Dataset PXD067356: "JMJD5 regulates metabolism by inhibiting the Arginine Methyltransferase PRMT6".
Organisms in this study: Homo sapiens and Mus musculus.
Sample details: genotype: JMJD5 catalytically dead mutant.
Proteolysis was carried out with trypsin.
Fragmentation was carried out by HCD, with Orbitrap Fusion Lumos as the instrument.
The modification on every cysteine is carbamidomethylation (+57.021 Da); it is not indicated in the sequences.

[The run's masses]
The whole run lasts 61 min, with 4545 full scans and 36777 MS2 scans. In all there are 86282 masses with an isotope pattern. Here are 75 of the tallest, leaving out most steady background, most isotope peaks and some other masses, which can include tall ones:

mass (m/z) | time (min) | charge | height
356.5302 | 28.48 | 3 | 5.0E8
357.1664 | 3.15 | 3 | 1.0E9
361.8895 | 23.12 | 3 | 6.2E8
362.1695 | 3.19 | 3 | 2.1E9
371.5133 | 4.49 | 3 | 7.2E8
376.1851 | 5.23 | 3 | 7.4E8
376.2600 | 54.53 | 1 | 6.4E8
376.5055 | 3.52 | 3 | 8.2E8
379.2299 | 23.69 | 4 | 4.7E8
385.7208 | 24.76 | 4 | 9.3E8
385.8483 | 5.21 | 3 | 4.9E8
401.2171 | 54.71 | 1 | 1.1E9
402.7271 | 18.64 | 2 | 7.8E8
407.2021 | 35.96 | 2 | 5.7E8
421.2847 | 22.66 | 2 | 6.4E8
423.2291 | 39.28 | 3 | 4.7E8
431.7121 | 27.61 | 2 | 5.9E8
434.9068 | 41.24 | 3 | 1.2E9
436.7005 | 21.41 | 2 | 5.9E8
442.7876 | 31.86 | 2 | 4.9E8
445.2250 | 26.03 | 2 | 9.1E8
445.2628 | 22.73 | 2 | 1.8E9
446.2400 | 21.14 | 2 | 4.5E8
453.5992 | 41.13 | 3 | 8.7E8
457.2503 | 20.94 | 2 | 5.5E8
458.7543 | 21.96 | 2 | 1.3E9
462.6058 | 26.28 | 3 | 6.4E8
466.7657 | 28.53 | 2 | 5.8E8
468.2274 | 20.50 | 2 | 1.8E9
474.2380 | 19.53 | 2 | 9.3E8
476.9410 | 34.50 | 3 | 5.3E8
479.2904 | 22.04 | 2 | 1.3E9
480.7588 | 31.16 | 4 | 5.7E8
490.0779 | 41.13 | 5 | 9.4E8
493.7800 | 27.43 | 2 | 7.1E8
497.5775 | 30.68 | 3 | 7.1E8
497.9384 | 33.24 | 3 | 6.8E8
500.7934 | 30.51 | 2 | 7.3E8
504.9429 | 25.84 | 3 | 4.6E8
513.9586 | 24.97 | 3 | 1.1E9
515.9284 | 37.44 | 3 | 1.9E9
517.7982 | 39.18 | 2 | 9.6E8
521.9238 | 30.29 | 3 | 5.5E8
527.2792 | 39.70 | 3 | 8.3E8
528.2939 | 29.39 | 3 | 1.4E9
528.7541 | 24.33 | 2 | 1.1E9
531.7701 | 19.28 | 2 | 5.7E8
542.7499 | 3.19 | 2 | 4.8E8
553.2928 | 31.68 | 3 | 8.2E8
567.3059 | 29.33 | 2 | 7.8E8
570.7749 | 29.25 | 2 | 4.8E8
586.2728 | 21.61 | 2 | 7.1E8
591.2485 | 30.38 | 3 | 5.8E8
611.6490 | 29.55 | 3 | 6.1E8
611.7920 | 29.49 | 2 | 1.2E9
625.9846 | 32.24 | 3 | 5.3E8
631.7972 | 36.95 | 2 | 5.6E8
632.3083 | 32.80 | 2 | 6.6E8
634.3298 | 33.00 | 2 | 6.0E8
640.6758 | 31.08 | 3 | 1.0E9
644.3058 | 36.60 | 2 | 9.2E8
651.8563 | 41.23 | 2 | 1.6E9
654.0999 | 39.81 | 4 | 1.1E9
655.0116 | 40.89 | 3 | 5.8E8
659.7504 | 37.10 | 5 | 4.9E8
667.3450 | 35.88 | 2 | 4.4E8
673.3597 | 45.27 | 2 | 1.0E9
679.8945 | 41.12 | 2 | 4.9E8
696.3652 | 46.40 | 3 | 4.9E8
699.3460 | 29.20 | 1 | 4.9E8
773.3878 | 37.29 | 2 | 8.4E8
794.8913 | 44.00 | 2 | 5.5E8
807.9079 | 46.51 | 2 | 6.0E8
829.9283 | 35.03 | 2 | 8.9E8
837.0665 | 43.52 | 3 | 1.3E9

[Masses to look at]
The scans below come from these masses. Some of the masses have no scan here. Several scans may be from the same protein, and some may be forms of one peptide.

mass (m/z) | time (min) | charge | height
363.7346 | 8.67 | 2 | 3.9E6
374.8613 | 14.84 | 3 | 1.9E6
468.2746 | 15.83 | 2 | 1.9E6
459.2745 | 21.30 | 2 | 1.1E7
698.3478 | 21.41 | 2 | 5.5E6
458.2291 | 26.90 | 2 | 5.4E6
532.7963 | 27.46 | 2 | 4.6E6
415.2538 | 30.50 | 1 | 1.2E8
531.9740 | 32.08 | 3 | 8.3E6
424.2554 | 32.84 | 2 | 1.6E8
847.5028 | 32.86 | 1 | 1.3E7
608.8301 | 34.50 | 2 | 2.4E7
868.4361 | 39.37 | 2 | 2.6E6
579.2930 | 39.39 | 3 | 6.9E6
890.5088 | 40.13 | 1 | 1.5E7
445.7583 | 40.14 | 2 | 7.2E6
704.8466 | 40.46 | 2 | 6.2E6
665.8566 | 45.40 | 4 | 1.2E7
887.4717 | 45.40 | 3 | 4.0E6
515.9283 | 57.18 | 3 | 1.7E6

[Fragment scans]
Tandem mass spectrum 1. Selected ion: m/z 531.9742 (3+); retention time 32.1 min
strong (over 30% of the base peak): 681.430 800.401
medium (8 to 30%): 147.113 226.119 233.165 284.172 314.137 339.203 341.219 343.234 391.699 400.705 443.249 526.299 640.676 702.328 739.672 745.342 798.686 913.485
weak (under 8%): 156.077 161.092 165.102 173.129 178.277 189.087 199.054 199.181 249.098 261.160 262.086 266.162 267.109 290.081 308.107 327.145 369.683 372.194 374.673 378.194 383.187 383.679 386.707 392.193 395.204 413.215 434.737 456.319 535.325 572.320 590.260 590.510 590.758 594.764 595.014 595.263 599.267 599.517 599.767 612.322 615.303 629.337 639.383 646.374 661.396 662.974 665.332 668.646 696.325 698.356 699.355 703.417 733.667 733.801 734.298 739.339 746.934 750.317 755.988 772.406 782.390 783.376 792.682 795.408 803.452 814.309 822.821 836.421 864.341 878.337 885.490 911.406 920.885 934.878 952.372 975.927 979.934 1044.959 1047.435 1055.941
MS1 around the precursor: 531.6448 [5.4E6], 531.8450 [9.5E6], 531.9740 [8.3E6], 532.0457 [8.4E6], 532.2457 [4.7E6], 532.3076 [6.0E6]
Sequence: TSGRLNNGIPQIPVK, probability 99%
From: 3'-5' RNA helicase YTHDC2 (YTHDC2, Q9H6S0)
Assignments: {"681.430": "y6", "800.401": "b8", "343.234": "y3", "341.219": "y6²⁺", "400.705": "b8²⁺", "913.485": "b9", "226.119": "int(PQ)", "147.113": "y1", "339.203": "int(IPQ)", "526.299": "parent-NH3³⁺", "391.699": "b8-H2O²⁺", "885.490": "a9", "456.319": "y4", "392.193": "b8-NH3²⁺", "772.406": "a8", "703.417": "y13²⁺", "629.337": "b6", "783.376": "b8-NH3", "535.325": "int(PQIPV)", "161.092": "a2", "372.194": "b7²⁺", "782.390": "b8-H2O", "746.934": "y14²⁺", "189.087": "b2"}

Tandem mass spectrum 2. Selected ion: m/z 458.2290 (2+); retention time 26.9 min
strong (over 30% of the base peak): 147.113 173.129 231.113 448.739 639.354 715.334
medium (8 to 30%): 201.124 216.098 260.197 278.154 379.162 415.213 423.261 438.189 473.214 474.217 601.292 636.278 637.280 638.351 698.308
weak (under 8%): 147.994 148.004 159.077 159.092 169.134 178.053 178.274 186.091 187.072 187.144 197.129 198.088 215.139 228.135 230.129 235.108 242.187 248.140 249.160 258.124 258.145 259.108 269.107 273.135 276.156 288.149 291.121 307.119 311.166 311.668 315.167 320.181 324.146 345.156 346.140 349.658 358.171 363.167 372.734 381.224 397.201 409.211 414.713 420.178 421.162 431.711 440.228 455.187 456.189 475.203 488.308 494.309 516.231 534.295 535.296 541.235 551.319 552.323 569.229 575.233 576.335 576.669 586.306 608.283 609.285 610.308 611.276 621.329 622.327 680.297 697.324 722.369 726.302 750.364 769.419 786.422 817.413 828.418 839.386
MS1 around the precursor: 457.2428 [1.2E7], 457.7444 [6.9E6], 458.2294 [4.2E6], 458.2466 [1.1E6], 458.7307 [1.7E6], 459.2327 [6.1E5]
Sequence: EGKWHMK, probability 90%
From: HAUS augmin-like complex, subunit 6 (Haus6, Q6NV99, Mus musculus)
Assignments: {"147.113": "y1", "415.213": "y3", "601.292": "y4", "278.154": "y2", "315.167": "b3", "159.077": "a2", "159.092": "Imm-W", "187.072": "b2", "397.201": "y3-H2O"}
Probably co-isolated: QFSQYIK (2+, m/z 457.24): y2 260.197, b3 363.167, y3 423.261, y4 551.319, y5 638.351

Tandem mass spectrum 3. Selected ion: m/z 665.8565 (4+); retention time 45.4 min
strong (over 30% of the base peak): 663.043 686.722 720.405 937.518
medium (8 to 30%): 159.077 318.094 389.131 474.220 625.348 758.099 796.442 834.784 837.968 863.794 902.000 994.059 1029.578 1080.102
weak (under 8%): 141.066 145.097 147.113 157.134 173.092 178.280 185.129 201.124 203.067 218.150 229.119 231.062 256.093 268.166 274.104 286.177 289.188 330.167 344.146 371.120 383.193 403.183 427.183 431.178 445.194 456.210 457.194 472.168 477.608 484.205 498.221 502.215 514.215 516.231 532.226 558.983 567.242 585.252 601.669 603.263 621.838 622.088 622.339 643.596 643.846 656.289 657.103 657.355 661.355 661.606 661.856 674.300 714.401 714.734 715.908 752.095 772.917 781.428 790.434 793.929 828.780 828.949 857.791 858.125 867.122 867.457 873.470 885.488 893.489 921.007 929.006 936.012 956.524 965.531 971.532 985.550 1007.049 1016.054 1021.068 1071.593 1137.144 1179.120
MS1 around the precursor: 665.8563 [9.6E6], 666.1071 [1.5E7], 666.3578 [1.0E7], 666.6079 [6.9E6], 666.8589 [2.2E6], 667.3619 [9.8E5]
Sequence: ASDDLTALAQIMTIRGSRETIQAAK, probability 99%
From: Cell division cycle 7-related protein kinase (CDC7, O00311)
Assignments: {"720.405": "y20³⁺", "686.722": "y19³⁺", "663.043": "y18³⁺", "937.518": "y17²⁺", "834.784": "y23³⁺", "625.348": "y17³⁺", "994.059": "y18²⁺", "758.099": "y21³⁺", "1029.578": "y19²⁺", "389.131": "b4", "796.442": "y22³⁺", "1080.102": "y20²⁺", "902.000": "y16²⁺", "318.094": "int(SDD)", "159.077": "b2", "863.794": "y24³⁺", "474.220": "a5", "837.968": "y15²⁺", "256.093": "b3-H2O", "502.215": "b5", "661.606": "parent-NH3⁴⁺", "601.669": "y16³⁺", "147.113": "y1", "585.252": "b6-H2O", "781.428": "y14²⁺", "274.104": "b3", "201.124": "y2-NH3", "603.263": "b6", "344.146": "int(DDL)", "173.092": "int(TA)", "661.856": "parent-NH3⁴⁺+i", "371.120": "b4-H2O", "484.205": "b5-H2O", "929.006": "y17-NH3²⁺", "145.097": "y3²⁺", "661.355": "parent-H2O⁴⁺", "218.150": "y2", "203.067": "int(SD)", "431.178": "int(SDDL)", "286.177": "int(LTA)", "893.489": "y16-NH3²⁺", "445.194": "int(DDLT)", "656.289": "b7-H2O", "231.062": "int(DD)", "157.134": "int(AL-CO)", "715.908": "y13²⁺", "985.550": "y9-H2O", "229.119": "int(DL)", "185.129": "int(AL)", "268.166": "int(LTA-H2O)", "1021.068": "y19-NH3²⁺", "141.066": "b2-H2O", "772.917": "y14-NH3²⁺", "289.188": "y3", "674.300": "b7", "477.608": "y13³⁺", "330.167": "int(DLT)", "558.983": "y15³⁺", "1071.593": "y20-NH3²⁺"}

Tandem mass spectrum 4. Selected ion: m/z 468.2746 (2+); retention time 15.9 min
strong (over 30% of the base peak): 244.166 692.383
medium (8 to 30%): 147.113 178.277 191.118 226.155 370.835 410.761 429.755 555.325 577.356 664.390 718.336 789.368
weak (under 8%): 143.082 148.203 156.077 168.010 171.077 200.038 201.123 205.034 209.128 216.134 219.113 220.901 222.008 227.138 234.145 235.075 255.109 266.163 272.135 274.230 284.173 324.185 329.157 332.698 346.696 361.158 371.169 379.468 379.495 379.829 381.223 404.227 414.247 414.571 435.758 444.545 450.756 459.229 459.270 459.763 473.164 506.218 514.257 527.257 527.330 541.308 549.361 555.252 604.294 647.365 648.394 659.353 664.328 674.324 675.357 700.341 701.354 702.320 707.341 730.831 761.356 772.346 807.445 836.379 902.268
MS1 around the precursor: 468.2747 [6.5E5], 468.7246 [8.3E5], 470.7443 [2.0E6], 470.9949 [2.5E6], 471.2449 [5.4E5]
Sequence: DRGILHPK, probability 99%
From: 3'-5' RNA helicase YTHDC2 (YTHDC2, Q9H6S0)
Assignments: {"692.383": "b6", "244.166": "y2", "664.390": "a6", "226.155": "y2-H2O", "555.325": "b5", "410.761": "y7²⁺", "147.113": "y1", "459.270": "parent-H2O²⁺", "346.696": "b6²⁺", "527.330": "a5", "675.357": "b6-NH3", "272.135": "b2", "255.109": "b2-NH3", "459.763": "parent-NH3²⁺", "381.223": "y3", "329.157": "b3", "227.138": "y2-NH3"}

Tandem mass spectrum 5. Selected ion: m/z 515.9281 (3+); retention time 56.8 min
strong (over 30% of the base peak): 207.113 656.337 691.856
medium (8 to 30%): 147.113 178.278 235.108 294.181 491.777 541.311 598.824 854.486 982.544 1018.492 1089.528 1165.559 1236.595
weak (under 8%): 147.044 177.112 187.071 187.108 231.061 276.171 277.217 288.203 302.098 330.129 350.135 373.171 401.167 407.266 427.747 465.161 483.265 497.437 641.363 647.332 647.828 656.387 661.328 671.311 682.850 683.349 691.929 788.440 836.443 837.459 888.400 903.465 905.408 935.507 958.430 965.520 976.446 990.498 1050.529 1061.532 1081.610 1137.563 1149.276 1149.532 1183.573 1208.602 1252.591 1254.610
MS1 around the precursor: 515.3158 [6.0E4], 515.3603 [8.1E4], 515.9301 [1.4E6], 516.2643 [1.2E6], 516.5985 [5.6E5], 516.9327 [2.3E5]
Sequence: unassigned

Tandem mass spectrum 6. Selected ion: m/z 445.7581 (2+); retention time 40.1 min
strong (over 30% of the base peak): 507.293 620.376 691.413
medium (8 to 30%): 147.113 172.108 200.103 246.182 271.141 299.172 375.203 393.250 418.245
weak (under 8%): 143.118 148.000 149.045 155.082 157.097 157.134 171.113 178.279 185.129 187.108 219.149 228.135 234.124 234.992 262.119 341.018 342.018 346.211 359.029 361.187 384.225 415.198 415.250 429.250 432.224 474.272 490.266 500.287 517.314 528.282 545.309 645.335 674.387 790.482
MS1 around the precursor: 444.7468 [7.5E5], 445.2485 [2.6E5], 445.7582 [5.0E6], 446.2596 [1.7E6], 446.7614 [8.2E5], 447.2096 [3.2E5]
Sequence: (carb)-GVAINFVK, probability 85%; or another sequence or form, probability 15%
From: Eukaryotic initiation factor 4A-III (EIF4A3, P38919)
Assignments: {"691.413": "y6", "620.376": "y5", "507.293": "y4", "200.103": "b2", "299.172": "int(AIN)", "271.141": "b3", "375.203": "int(INF)", "393.250": "y3", "172.108": "a2", "246.182": "y2", "147.113": "y1", "228.135": "int(IN)", "157.134": "int(AI-CO)", "361.187": "int(NFV)", "262.119": "int(NF)", "234.124": "int(NF-CO)", "490.266": "y4-NH3", "790.482": "y7", "185.129": "int(AI)", "474.272": "int(INFV)", "674.387": "y6-NH3", "384.225": "b4", "645.335": "b6", "143.118": "int(VA-CO)", "171.113": "int(VA)", "346.211": "y6²⁺"}

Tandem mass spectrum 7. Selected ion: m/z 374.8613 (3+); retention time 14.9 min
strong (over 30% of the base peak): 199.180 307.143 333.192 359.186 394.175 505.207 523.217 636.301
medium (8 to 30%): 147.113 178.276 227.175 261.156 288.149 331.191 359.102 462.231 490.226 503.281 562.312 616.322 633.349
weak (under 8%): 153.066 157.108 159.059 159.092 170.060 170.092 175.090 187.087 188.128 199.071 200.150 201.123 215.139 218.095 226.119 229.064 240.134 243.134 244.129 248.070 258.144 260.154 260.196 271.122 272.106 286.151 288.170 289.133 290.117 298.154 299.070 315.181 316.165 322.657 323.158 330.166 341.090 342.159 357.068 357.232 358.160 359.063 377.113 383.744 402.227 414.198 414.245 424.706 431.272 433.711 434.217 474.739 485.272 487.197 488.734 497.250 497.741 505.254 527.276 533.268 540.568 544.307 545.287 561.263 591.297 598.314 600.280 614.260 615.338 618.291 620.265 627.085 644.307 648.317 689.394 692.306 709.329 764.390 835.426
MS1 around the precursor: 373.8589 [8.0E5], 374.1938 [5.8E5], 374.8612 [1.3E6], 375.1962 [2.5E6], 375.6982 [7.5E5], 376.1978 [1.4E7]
Sequence: RMAMAMRQK, probability 99%
From: E3 ubiquitin-protein ligase UBR4 (UBR4, Q5T4S7)
Assignments: {"359.186": "b3", "147.113": "y1", "633.349": "y5", "490.226": "b4", "331.191": "a3", "562.312": "y4", "288.149": "b2", "462.231": "a4", "616.322": "y5-NH3", "431.272": "y3", "545.287": "y4-NH3", "561.263": "b5", "533.268": "a5", "271.122": "b2-NH3", "424.706": "b7²⁺", "414.245": "y3-NH3", "258.144": "y2-NH3", "764.390": "y6", "260.154": "a2", "342.159": "b3-NH3", "488.734": "b8²⁺", "835.426": "y7", "692.306": "b6"}

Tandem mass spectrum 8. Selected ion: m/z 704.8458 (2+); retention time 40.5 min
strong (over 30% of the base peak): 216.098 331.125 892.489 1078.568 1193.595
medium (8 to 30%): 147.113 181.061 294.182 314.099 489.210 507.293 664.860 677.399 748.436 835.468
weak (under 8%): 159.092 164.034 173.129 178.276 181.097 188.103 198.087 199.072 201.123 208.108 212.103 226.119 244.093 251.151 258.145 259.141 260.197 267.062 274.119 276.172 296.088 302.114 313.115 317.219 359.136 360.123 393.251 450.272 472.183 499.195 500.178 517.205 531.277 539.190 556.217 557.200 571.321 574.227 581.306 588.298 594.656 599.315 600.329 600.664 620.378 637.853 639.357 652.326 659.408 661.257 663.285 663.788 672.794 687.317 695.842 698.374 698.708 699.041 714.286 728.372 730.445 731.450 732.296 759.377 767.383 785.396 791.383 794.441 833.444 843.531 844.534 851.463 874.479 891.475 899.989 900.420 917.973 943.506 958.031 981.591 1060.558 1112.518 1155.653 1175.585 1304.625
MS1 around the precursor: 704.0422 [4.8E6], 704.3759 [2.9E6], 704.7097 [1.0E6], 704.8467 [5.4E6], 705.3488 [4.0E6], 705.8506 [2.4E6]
Sequence: SQDWGSAGLGGVFK, probability 99%
From: 3'-5' RNA helicase YTHDC2 (YTHDC2, Q9H6S0)
Assignments: {"892.489": "y10", "1193.595": "y12", "331.125": "b3", "1078.568": "y11", "216.098": "b2", "677.399": "y7", "835.468": "y9", "748.436": "y8", "507.293": "y5", "314.099": "b3-NH3", "294.182": "y2", "147.113": "y1", "489.210": "a4", "159.092": "Imm-W", "517.205": "b4", "620.378": "y6", "450.272": "y4", "274.119": "int(DW-CO)", "199.072": "b2-NH3", "302.114": "int(DW)", "1175.585": "y12-H2O", "874.479": "y10-H2O", "574.227": "b5", "244.093": "int(QD)", "1060.558": "y11-H2O", "695.842": "parent-H2O²⁺", "198.087": "b2-H2O", "393.251": "y3", "188.103": "a2", "1304.625": "y13-NH3", "499.195": "b4-H2O", "732.296": "b7", "313.115": "b3-H2O", "531.277": "y11-NH3²⁺", "652.326": "y13-H2O²⁺", "500.178": "b4-NH3", "714.286": "b7-H2O", "359.136": "int(DWG)", "557.200": "b5-NH3", "661.257": "b6", "276.172": "y2-H2O", "556.217": "b5-H2O", "588.298": "y12-H2O²⁺"}

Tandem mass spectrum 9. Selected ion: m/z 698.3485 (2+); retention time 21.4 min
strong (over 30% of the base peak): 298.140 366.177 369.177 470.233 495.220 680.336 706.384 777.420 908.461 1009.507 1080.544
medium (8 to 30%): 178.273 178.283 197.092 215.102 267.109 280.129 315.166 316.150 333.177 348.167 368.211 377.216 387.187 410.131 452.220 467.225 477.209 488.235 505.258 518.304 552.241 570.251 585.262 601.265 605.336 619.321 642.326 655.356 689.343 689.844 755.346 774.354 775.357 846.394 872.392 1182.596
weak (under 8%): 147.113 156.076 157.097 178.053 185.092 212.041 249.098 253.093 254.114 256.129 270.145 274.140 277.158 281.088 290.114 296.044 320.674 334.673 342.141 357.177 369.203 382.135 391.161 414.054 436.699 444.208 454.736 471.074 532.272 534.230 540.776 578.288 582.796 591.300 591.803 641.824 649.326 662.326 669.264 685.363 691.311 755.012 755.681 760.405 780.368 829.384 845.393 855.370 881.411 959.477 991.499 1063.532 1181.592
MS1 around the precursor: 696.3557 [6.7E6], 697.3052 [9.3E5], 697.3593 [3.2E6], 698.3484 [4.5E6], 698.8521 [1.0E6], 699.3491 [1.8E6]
Sequence: (ac)-ATTATMATSGSARK, probability 99%
From: Eukaryotic initiation factor 4A-III (EIF4A3, P38919)
Assignments: {"777.420": "y8", "1009.507": "y10", "369.177": "b4-H2O", "706.384": "y7", "908.461": "y9", "298.140": "b3-H2O", "1080.544": "y11", "488.235": "b5", "605.336": "y6", "387.187": "b4", "601.265": "b6-H2O", "689.844": "parent-H2O²⁺+i", "316.150": "b3", "518.304": "y5", "689.343": "parent-H2O²⁺", "215.102": "b2", "197.092": "b2-H2O", "1182.596": "y12+i", "505.258": "y10²⁺", "1181.592": "y12", "591.803": "y12²⁺+i", "147.113": "y1", "591.300": "y12²⁺", "256.129": "int(TTA-H2O)", "540.776": "y11²⁺", "991.499": "y10-H2O", "274.140": "int(TTA)", "641.824": "y13²⁺", "391.161": "int(MATS)", "454.736": "y9²⁺"}

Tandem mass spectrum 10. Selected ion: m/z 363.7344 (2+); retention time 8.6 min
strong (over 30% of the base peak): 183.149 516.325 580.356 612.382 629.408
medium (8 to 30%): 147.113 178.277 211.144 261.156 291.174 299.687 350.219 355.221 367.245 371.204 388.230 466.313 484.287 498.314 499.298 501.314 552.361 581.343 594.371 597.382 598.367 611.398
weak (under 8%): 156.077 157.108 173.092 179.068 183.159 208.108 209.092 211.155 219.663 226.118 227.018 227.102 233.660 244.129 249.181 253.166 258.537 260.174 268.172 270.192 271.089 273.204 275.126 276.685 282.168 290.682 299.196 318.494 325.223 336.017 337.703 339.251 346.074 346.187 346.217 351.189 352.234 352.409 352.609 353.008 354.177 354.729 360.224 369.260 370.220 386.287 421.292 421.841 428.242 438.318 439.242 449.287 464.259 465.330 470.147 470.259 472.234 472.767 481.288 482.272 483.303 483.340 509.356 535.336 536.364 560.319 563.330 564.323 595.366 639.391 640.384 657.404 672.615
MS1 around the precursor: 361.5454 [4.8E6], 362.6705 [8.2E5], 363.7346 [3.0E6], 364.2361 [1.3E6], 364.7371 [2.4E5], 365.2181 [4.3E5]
Sequence: LPRVGGK, probability 70%; or PLRVGGK, probability 5%; or another sequence or form, probability 25%
From: Leucine--tRNA ligase, cytoplasmic (Lars1, Q6ZPT2, Mus musculus), if the peptide is right
Assignments for the leading candidate: {"516.325": "y5", "183.149": "a2", "580.356": "b6", "367.245": "b3", "499.298": "y5-NH3", "147.113": "y1", "355.221": "parent-NH3²⁺", "552.361": "a6", "466.313": "b4", "350.219": "b3-NH3", "211.144": "b2", "261.156": "y3", "253.166": "b5-H2O²⁺", "438.318": "a4", "360.224": "y4", "563.330": "b6-NH3", "354.729": "parent-H2O²⁺", "244.129": "y3-NH3", "290.682": "b6²⁺", "449.287": "b4-NH3", "282.168": "b6-NH3²⁺", "339.251": "a3", "370.220": "int(RVGG)", "233.660": "b4²⁺"}

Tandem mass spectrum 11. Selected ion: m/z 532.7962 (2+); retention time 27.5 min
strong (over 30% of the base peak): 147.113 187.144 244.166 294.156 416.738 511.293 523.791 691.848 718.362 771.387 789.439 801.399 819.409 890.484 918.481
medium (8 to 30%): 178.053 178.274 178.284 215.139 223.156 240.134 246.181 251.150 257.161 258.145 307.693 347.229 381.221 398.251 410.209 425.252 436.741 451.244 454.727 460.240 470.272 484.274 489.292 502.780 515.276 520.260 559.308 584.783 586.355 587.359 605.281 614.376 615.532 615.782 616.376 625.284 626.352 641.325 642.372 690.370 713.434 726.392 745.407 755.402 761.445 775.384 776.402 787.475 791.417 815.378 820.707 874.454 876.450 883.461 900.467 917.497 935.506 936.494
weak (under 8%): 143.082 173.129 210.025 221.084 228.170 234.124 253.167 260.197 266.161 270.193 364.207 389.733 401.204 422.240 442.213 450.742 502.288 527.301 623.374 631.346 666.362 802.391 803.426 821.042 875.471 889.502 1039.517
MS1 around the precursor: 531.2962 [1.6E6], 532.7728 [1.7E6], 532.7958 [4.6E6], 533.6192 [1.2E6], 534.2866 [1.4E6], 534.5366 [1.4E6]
Sequence: (carb)-GANRYLTVK, probability 75%; or another sequence or form, probability 25%
From: 3'-5' RNA helicase YTHDC2 (YTHDC2, Q9H6S0), if the peptide is right
Assignments: {"819.409": "b7", "147.113": "y1", "918.481": "b8", "890.484": "a8", "718.362": "b6", "801.399": "b7-H2O", "523.791": "parent-H2O²⁺", "246.181": "y2", "347.229": "y3", "605.281": "b5", "410.209": "b7²⁺", "690.370": "a6", "791.417": "a7", "900.467": "b8-H2O", "401.204": "b7-H2O²⁺", "442.213": "b4", "623.374": "y5", "450.742": "b8-H2O²⁺", "228.170": "y2-H2O", "802.391": "b7-NH3"}

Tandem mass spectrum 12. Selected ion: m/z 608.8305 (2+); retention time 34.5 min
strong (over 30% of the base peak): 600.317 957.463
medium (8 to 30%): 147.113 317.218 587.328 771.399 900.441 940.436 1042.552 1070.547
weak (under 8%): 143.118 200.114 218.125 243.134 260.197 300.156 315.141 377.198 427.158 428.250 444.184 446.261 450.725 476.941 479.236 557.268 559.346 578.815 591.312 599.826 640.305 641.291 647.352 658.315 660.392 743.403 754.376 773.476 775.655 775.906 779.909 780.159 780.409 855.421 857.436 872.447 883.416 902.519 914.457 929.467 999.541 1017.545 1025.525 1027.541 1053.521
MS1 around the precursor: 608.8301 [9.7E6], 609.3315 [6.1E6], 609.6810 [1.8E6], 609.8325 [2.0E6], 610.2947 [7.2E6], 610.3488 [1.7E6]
Sequence: (carb)-RDELTLEGIK, probability 90%
From: Eukaryotic initiation factor 4A-III (EIF4A3, P38919)
Assignments: {"600.317": "parent-NH3²⁺", "957.463": "b8", "1070.547": "b9", "147.113": "y1", "317.218": "y3", "900.441": "b7", "940.436": "b8-NH3", "1042.552": "a9", "771.399": "b6", "1053.521": "b9-NH3", "883.416": "b7-NH3", "658.315": "b5", "446.261": "y4", "599.826": "parent-H2O²⁺", "260.197": "y2", "1017.545": "y9", "377.198": "b6-H2O²⁺", "660.392": "y6", "773.476": "y7", "872.447": "a7", "640.305": "b5-H2O", "450.725": "b7²⁺", "754.376": "b6-NH3", "999.541": "y9-H2O", "559.346": "y5", "902.519": "y8", "557.268": "b4", "743.403": "a6", "444.184": "b3", "641.291": "b5-NH3", "428.250": "y4-H2O", "315.141": "b2", "200.114": "b1", "427.158": "b3-NH3", "479.236": "b8²⁺", "929.467": "a8", "243.134": "int(EL)", "300.156": "int(LEG)"}

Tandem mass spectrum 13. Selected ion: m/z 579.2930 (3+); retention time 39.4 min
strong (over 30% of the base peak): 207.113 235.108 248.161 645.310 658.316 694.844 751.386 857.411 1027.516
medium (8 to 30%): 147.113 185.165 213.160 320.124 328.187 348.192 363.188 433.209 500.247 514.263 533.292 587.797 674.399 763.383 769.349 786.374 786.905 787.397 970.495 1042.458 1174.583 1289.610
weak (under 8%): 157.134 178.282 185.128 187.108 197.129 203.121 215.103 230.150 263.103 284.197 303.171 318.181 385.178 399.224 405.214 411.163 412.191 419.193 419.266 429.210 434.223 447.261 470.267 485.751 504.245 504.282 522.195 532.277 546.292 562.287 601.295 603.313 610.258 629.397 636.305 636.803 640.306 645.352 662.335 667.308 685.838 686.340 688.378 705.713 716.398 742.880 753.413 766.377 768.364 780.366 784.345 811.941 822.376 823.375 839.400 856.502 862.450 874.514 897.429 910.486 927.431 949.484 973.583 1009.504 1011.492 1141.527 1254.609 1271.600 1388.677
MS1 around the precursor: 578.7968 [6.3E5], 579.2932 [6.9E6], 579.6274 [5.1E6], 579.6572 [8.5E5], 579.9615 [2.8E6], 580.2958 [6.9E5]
Sequence: YALVDFGLAQGTHDTK, probability 99%
From: Cell division cycle 7-related protein kinase (CDC7, O00311)
Assignments: {"207.113": "a2", "235.108": "b2", "857.411": "y8", "645.310": "y12²⁺", "1027.516": "y10", "658.316": "y6", "751.386": "y14²⁺", "694.844": "y13²⁺", "248.161": "y2", "1289.610": "y12", "348.192": "b3", "587.797": "y11²⁺", "185.165": "int(LV-CO)", "786.374": "y7", "769.349": "y7-NH3", "320.124": "int(DFG)", "328.187": "int(LVD)", "970.495": "y9", "514.263": "y10²⁺", "1174.583": "y11", "786.905": "y15²⁺", "500.247": "y4", "213.160": "int(LV)", "433.209": "int(DFGL)", "147.113": "y1", "363.188": "y3", "601.295": "y5", "157.134": "int(AL-CO)", "185.128": "int(AL)", "768.364": "y7-H2O", "447.261": "b4", "429.210": "y8²⁺", "263.103": "int(DF)", "766.377": "b7", "742.880": "y14-NH3²⁺", "419.193": "int(VDFG)", "839.400": "y8-H2O", "318.181": "int(FGL)", "485.751": "y9²⁺", "215.103": "int(VD)", "187.108": "int(VD-CO)", "399.224": "int(ALVD)", "385.178": "y7-NH3²⁺", "686.340": "y13-H2O²⁺+i", "411.163": "int(GTHD)", "685.838": "y13-H2O²⁺", "636.803": "y12-NH3²⁺", "636.305": "y12-H2O²⁺", "1388.677": "y13", "230.150": "y2-H2O", "1009.504": "y10-H2O", "419.266": "a4", "640.306": "y6-H2O", "284.197": "int(ALV)", "1271.600": "y12-H2O", "562.287": "b5"}

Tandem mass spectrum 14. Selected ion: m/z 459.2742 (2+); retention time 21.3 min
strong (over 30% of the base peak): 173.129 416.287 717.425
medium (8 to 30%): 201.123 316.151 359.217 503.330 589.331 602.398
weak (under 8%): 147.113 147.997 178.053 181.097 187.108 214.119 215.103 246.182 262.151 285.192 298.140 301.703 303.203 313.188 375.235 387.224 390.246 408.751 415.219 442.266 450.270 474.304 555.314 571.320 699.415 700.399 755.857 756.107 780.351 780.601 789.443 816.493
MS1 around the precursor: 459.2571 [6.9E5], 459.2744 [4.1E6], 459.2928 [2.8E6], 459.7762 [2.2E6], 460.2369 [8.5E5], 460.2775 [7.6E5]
Sequence: TVDVLSRK, probability 99%
From: Cell division cycle 7-related protein kinase (CDC7, O00311)
Assignments: {"717.425": "y6", "173.129": "a2", "503.330": "y4", "602.398": "y5", "201.123": "b2", "316.151": "b3", "359.217": "y6²⁺", "390.246": "y3", "147.113": "y1", "408.751": "y7²⁺", "187.108": "int(VD-CO)", "700.399": "y6-NH3", "699.415": "y6-H2O", "816.493": "y7", "387.224": "a4", "415.219": "b4", "215.103": "int(VD)", "450.270": "parent-H2O²⁺", "301.703": "y5²⁺", "298.140": "b3-H2O"}

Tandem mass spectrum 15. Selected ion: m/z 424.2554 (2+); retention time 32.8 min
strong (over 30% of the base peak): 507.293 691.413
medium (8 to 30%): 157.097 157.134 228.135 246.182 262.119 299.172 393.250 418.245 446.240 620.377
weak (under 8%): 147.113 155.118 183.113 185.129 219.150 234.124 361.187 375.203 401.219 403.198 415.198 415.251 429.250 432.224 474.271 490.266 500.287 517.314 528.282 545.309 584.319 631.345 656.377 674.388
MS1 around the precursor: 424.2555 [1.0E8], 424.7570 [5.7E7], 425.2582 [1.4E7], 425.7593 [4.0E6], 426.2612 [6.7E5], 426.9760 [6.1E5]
Relative to scan 6, this peptide measures about 43.01 Da lighter. The peaks in common include scan 6's y1, y2, y3, y4, y5 and y6. Moved by the same mass: scan 6's b2 to 157.097, b3 to 228.135.
Sequence: GVAINFVK, probability 99%
From: Eukaryotic initiation factor 4A-III (EIF4A3, P38919)
Assignments: {"691.413": "y6", "507.293": "y4", "299.172": "int(AIN)", "620.377": "y5", "157.097": "b2", "446.240": "int(AINF)", "228.135": "b3", "157.134": "int(AI-CO)", "393.250": "y3", "246.182": "y2", "262.119": "int(NF)", "361.187": "int(NFV)", "375.203": "int(INF)", "234.124": "int(NF-CO)", "147.113": "y1", "490.266": "y4-NH3", "185.129": "int(AI)", "674.388": "y6-NH3", "415.251": "parent-H2O²⁺", "474.271": "int(INFV)", "584.319": "b6-H2O"}

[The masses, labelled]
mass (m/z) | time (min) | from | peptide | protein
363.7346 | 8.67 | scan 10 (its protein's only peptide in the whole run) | LPRVGGK (uncertain) | Lars1, if the peptide is right (rests on one peptide)
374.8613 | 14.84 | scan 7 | RMAMAMRQK | UBR4
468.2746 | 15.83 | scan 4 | DRGILHPK | YTHDC2
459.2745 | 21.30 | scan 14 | TVDVLSRK | CDC7
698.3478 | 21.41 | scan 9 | (ac)-ATTATMATSGSARK | EIF4A3
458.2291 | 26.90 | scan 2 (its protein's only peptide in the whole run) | EGKWHMK | Haus6 (rests on one peptide)
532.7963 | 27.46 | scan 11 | (carb)-GANRYLTVK (uncertain) | YTHDC2, if the peptide is right
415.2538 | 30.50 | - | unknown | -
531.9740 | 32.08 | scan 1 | TSGRLNNGIPQIPVK | YTHDC2
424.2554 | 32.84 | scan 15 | GVAINFVK | EIF4A3
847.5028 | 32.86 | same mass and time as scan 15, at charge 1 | GVAINFVK | EIF4A3
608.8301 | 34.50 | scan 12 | (carb)-RDELTLEGIK | EIF4A3
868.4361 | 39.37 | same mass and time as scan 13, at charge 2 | YALVDFGLAQGTHDTK | CDC7
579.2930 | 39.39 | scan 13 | YALVDFGLAQGTHDTK | CDC7
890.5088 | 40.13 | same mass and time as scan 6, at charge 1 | (carb)-GVAINFVK | EIF4A3
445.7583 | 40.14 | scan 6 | (carb)-GVAINFVK | EIF4A3
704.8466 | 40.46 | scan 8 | SQDWGSAGLGGVFK | YTHDC2
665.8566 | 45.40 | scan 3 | ASDDLTALAQIMTIRGSRETIQAAK | CDC7
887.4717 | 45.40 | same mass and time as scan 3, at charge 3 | ASDDLTALAQIMTIRGSRETIQAAK | CDC7
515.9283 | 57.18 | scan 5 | unknown | -

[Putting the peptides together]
- Scans 1, 4 and 8: 3 peptides of 3'-5' RNA helicase YTHDC2 (YTHDC2, Q9H6S0). These scans cover residues 166-180, 1234-1241 and 1357-1370 of its 1430 residues. Scan 11 may belong here too.
- Scans 3, 13 and 14: 3 peptides of Cell division cycle 7-related protein kinase (CDC7, O00311). These scans cover residues 192-207, 313-320 and 417-441 of its 574 residues.
- Scans 6, 9, 12 and 15: 3 peptides of Eukaryotic initiation factor 4A-III (EIF4A3, P38919). These scans cover residues 2-15, 243-252 and 375-382 of its 411 residues.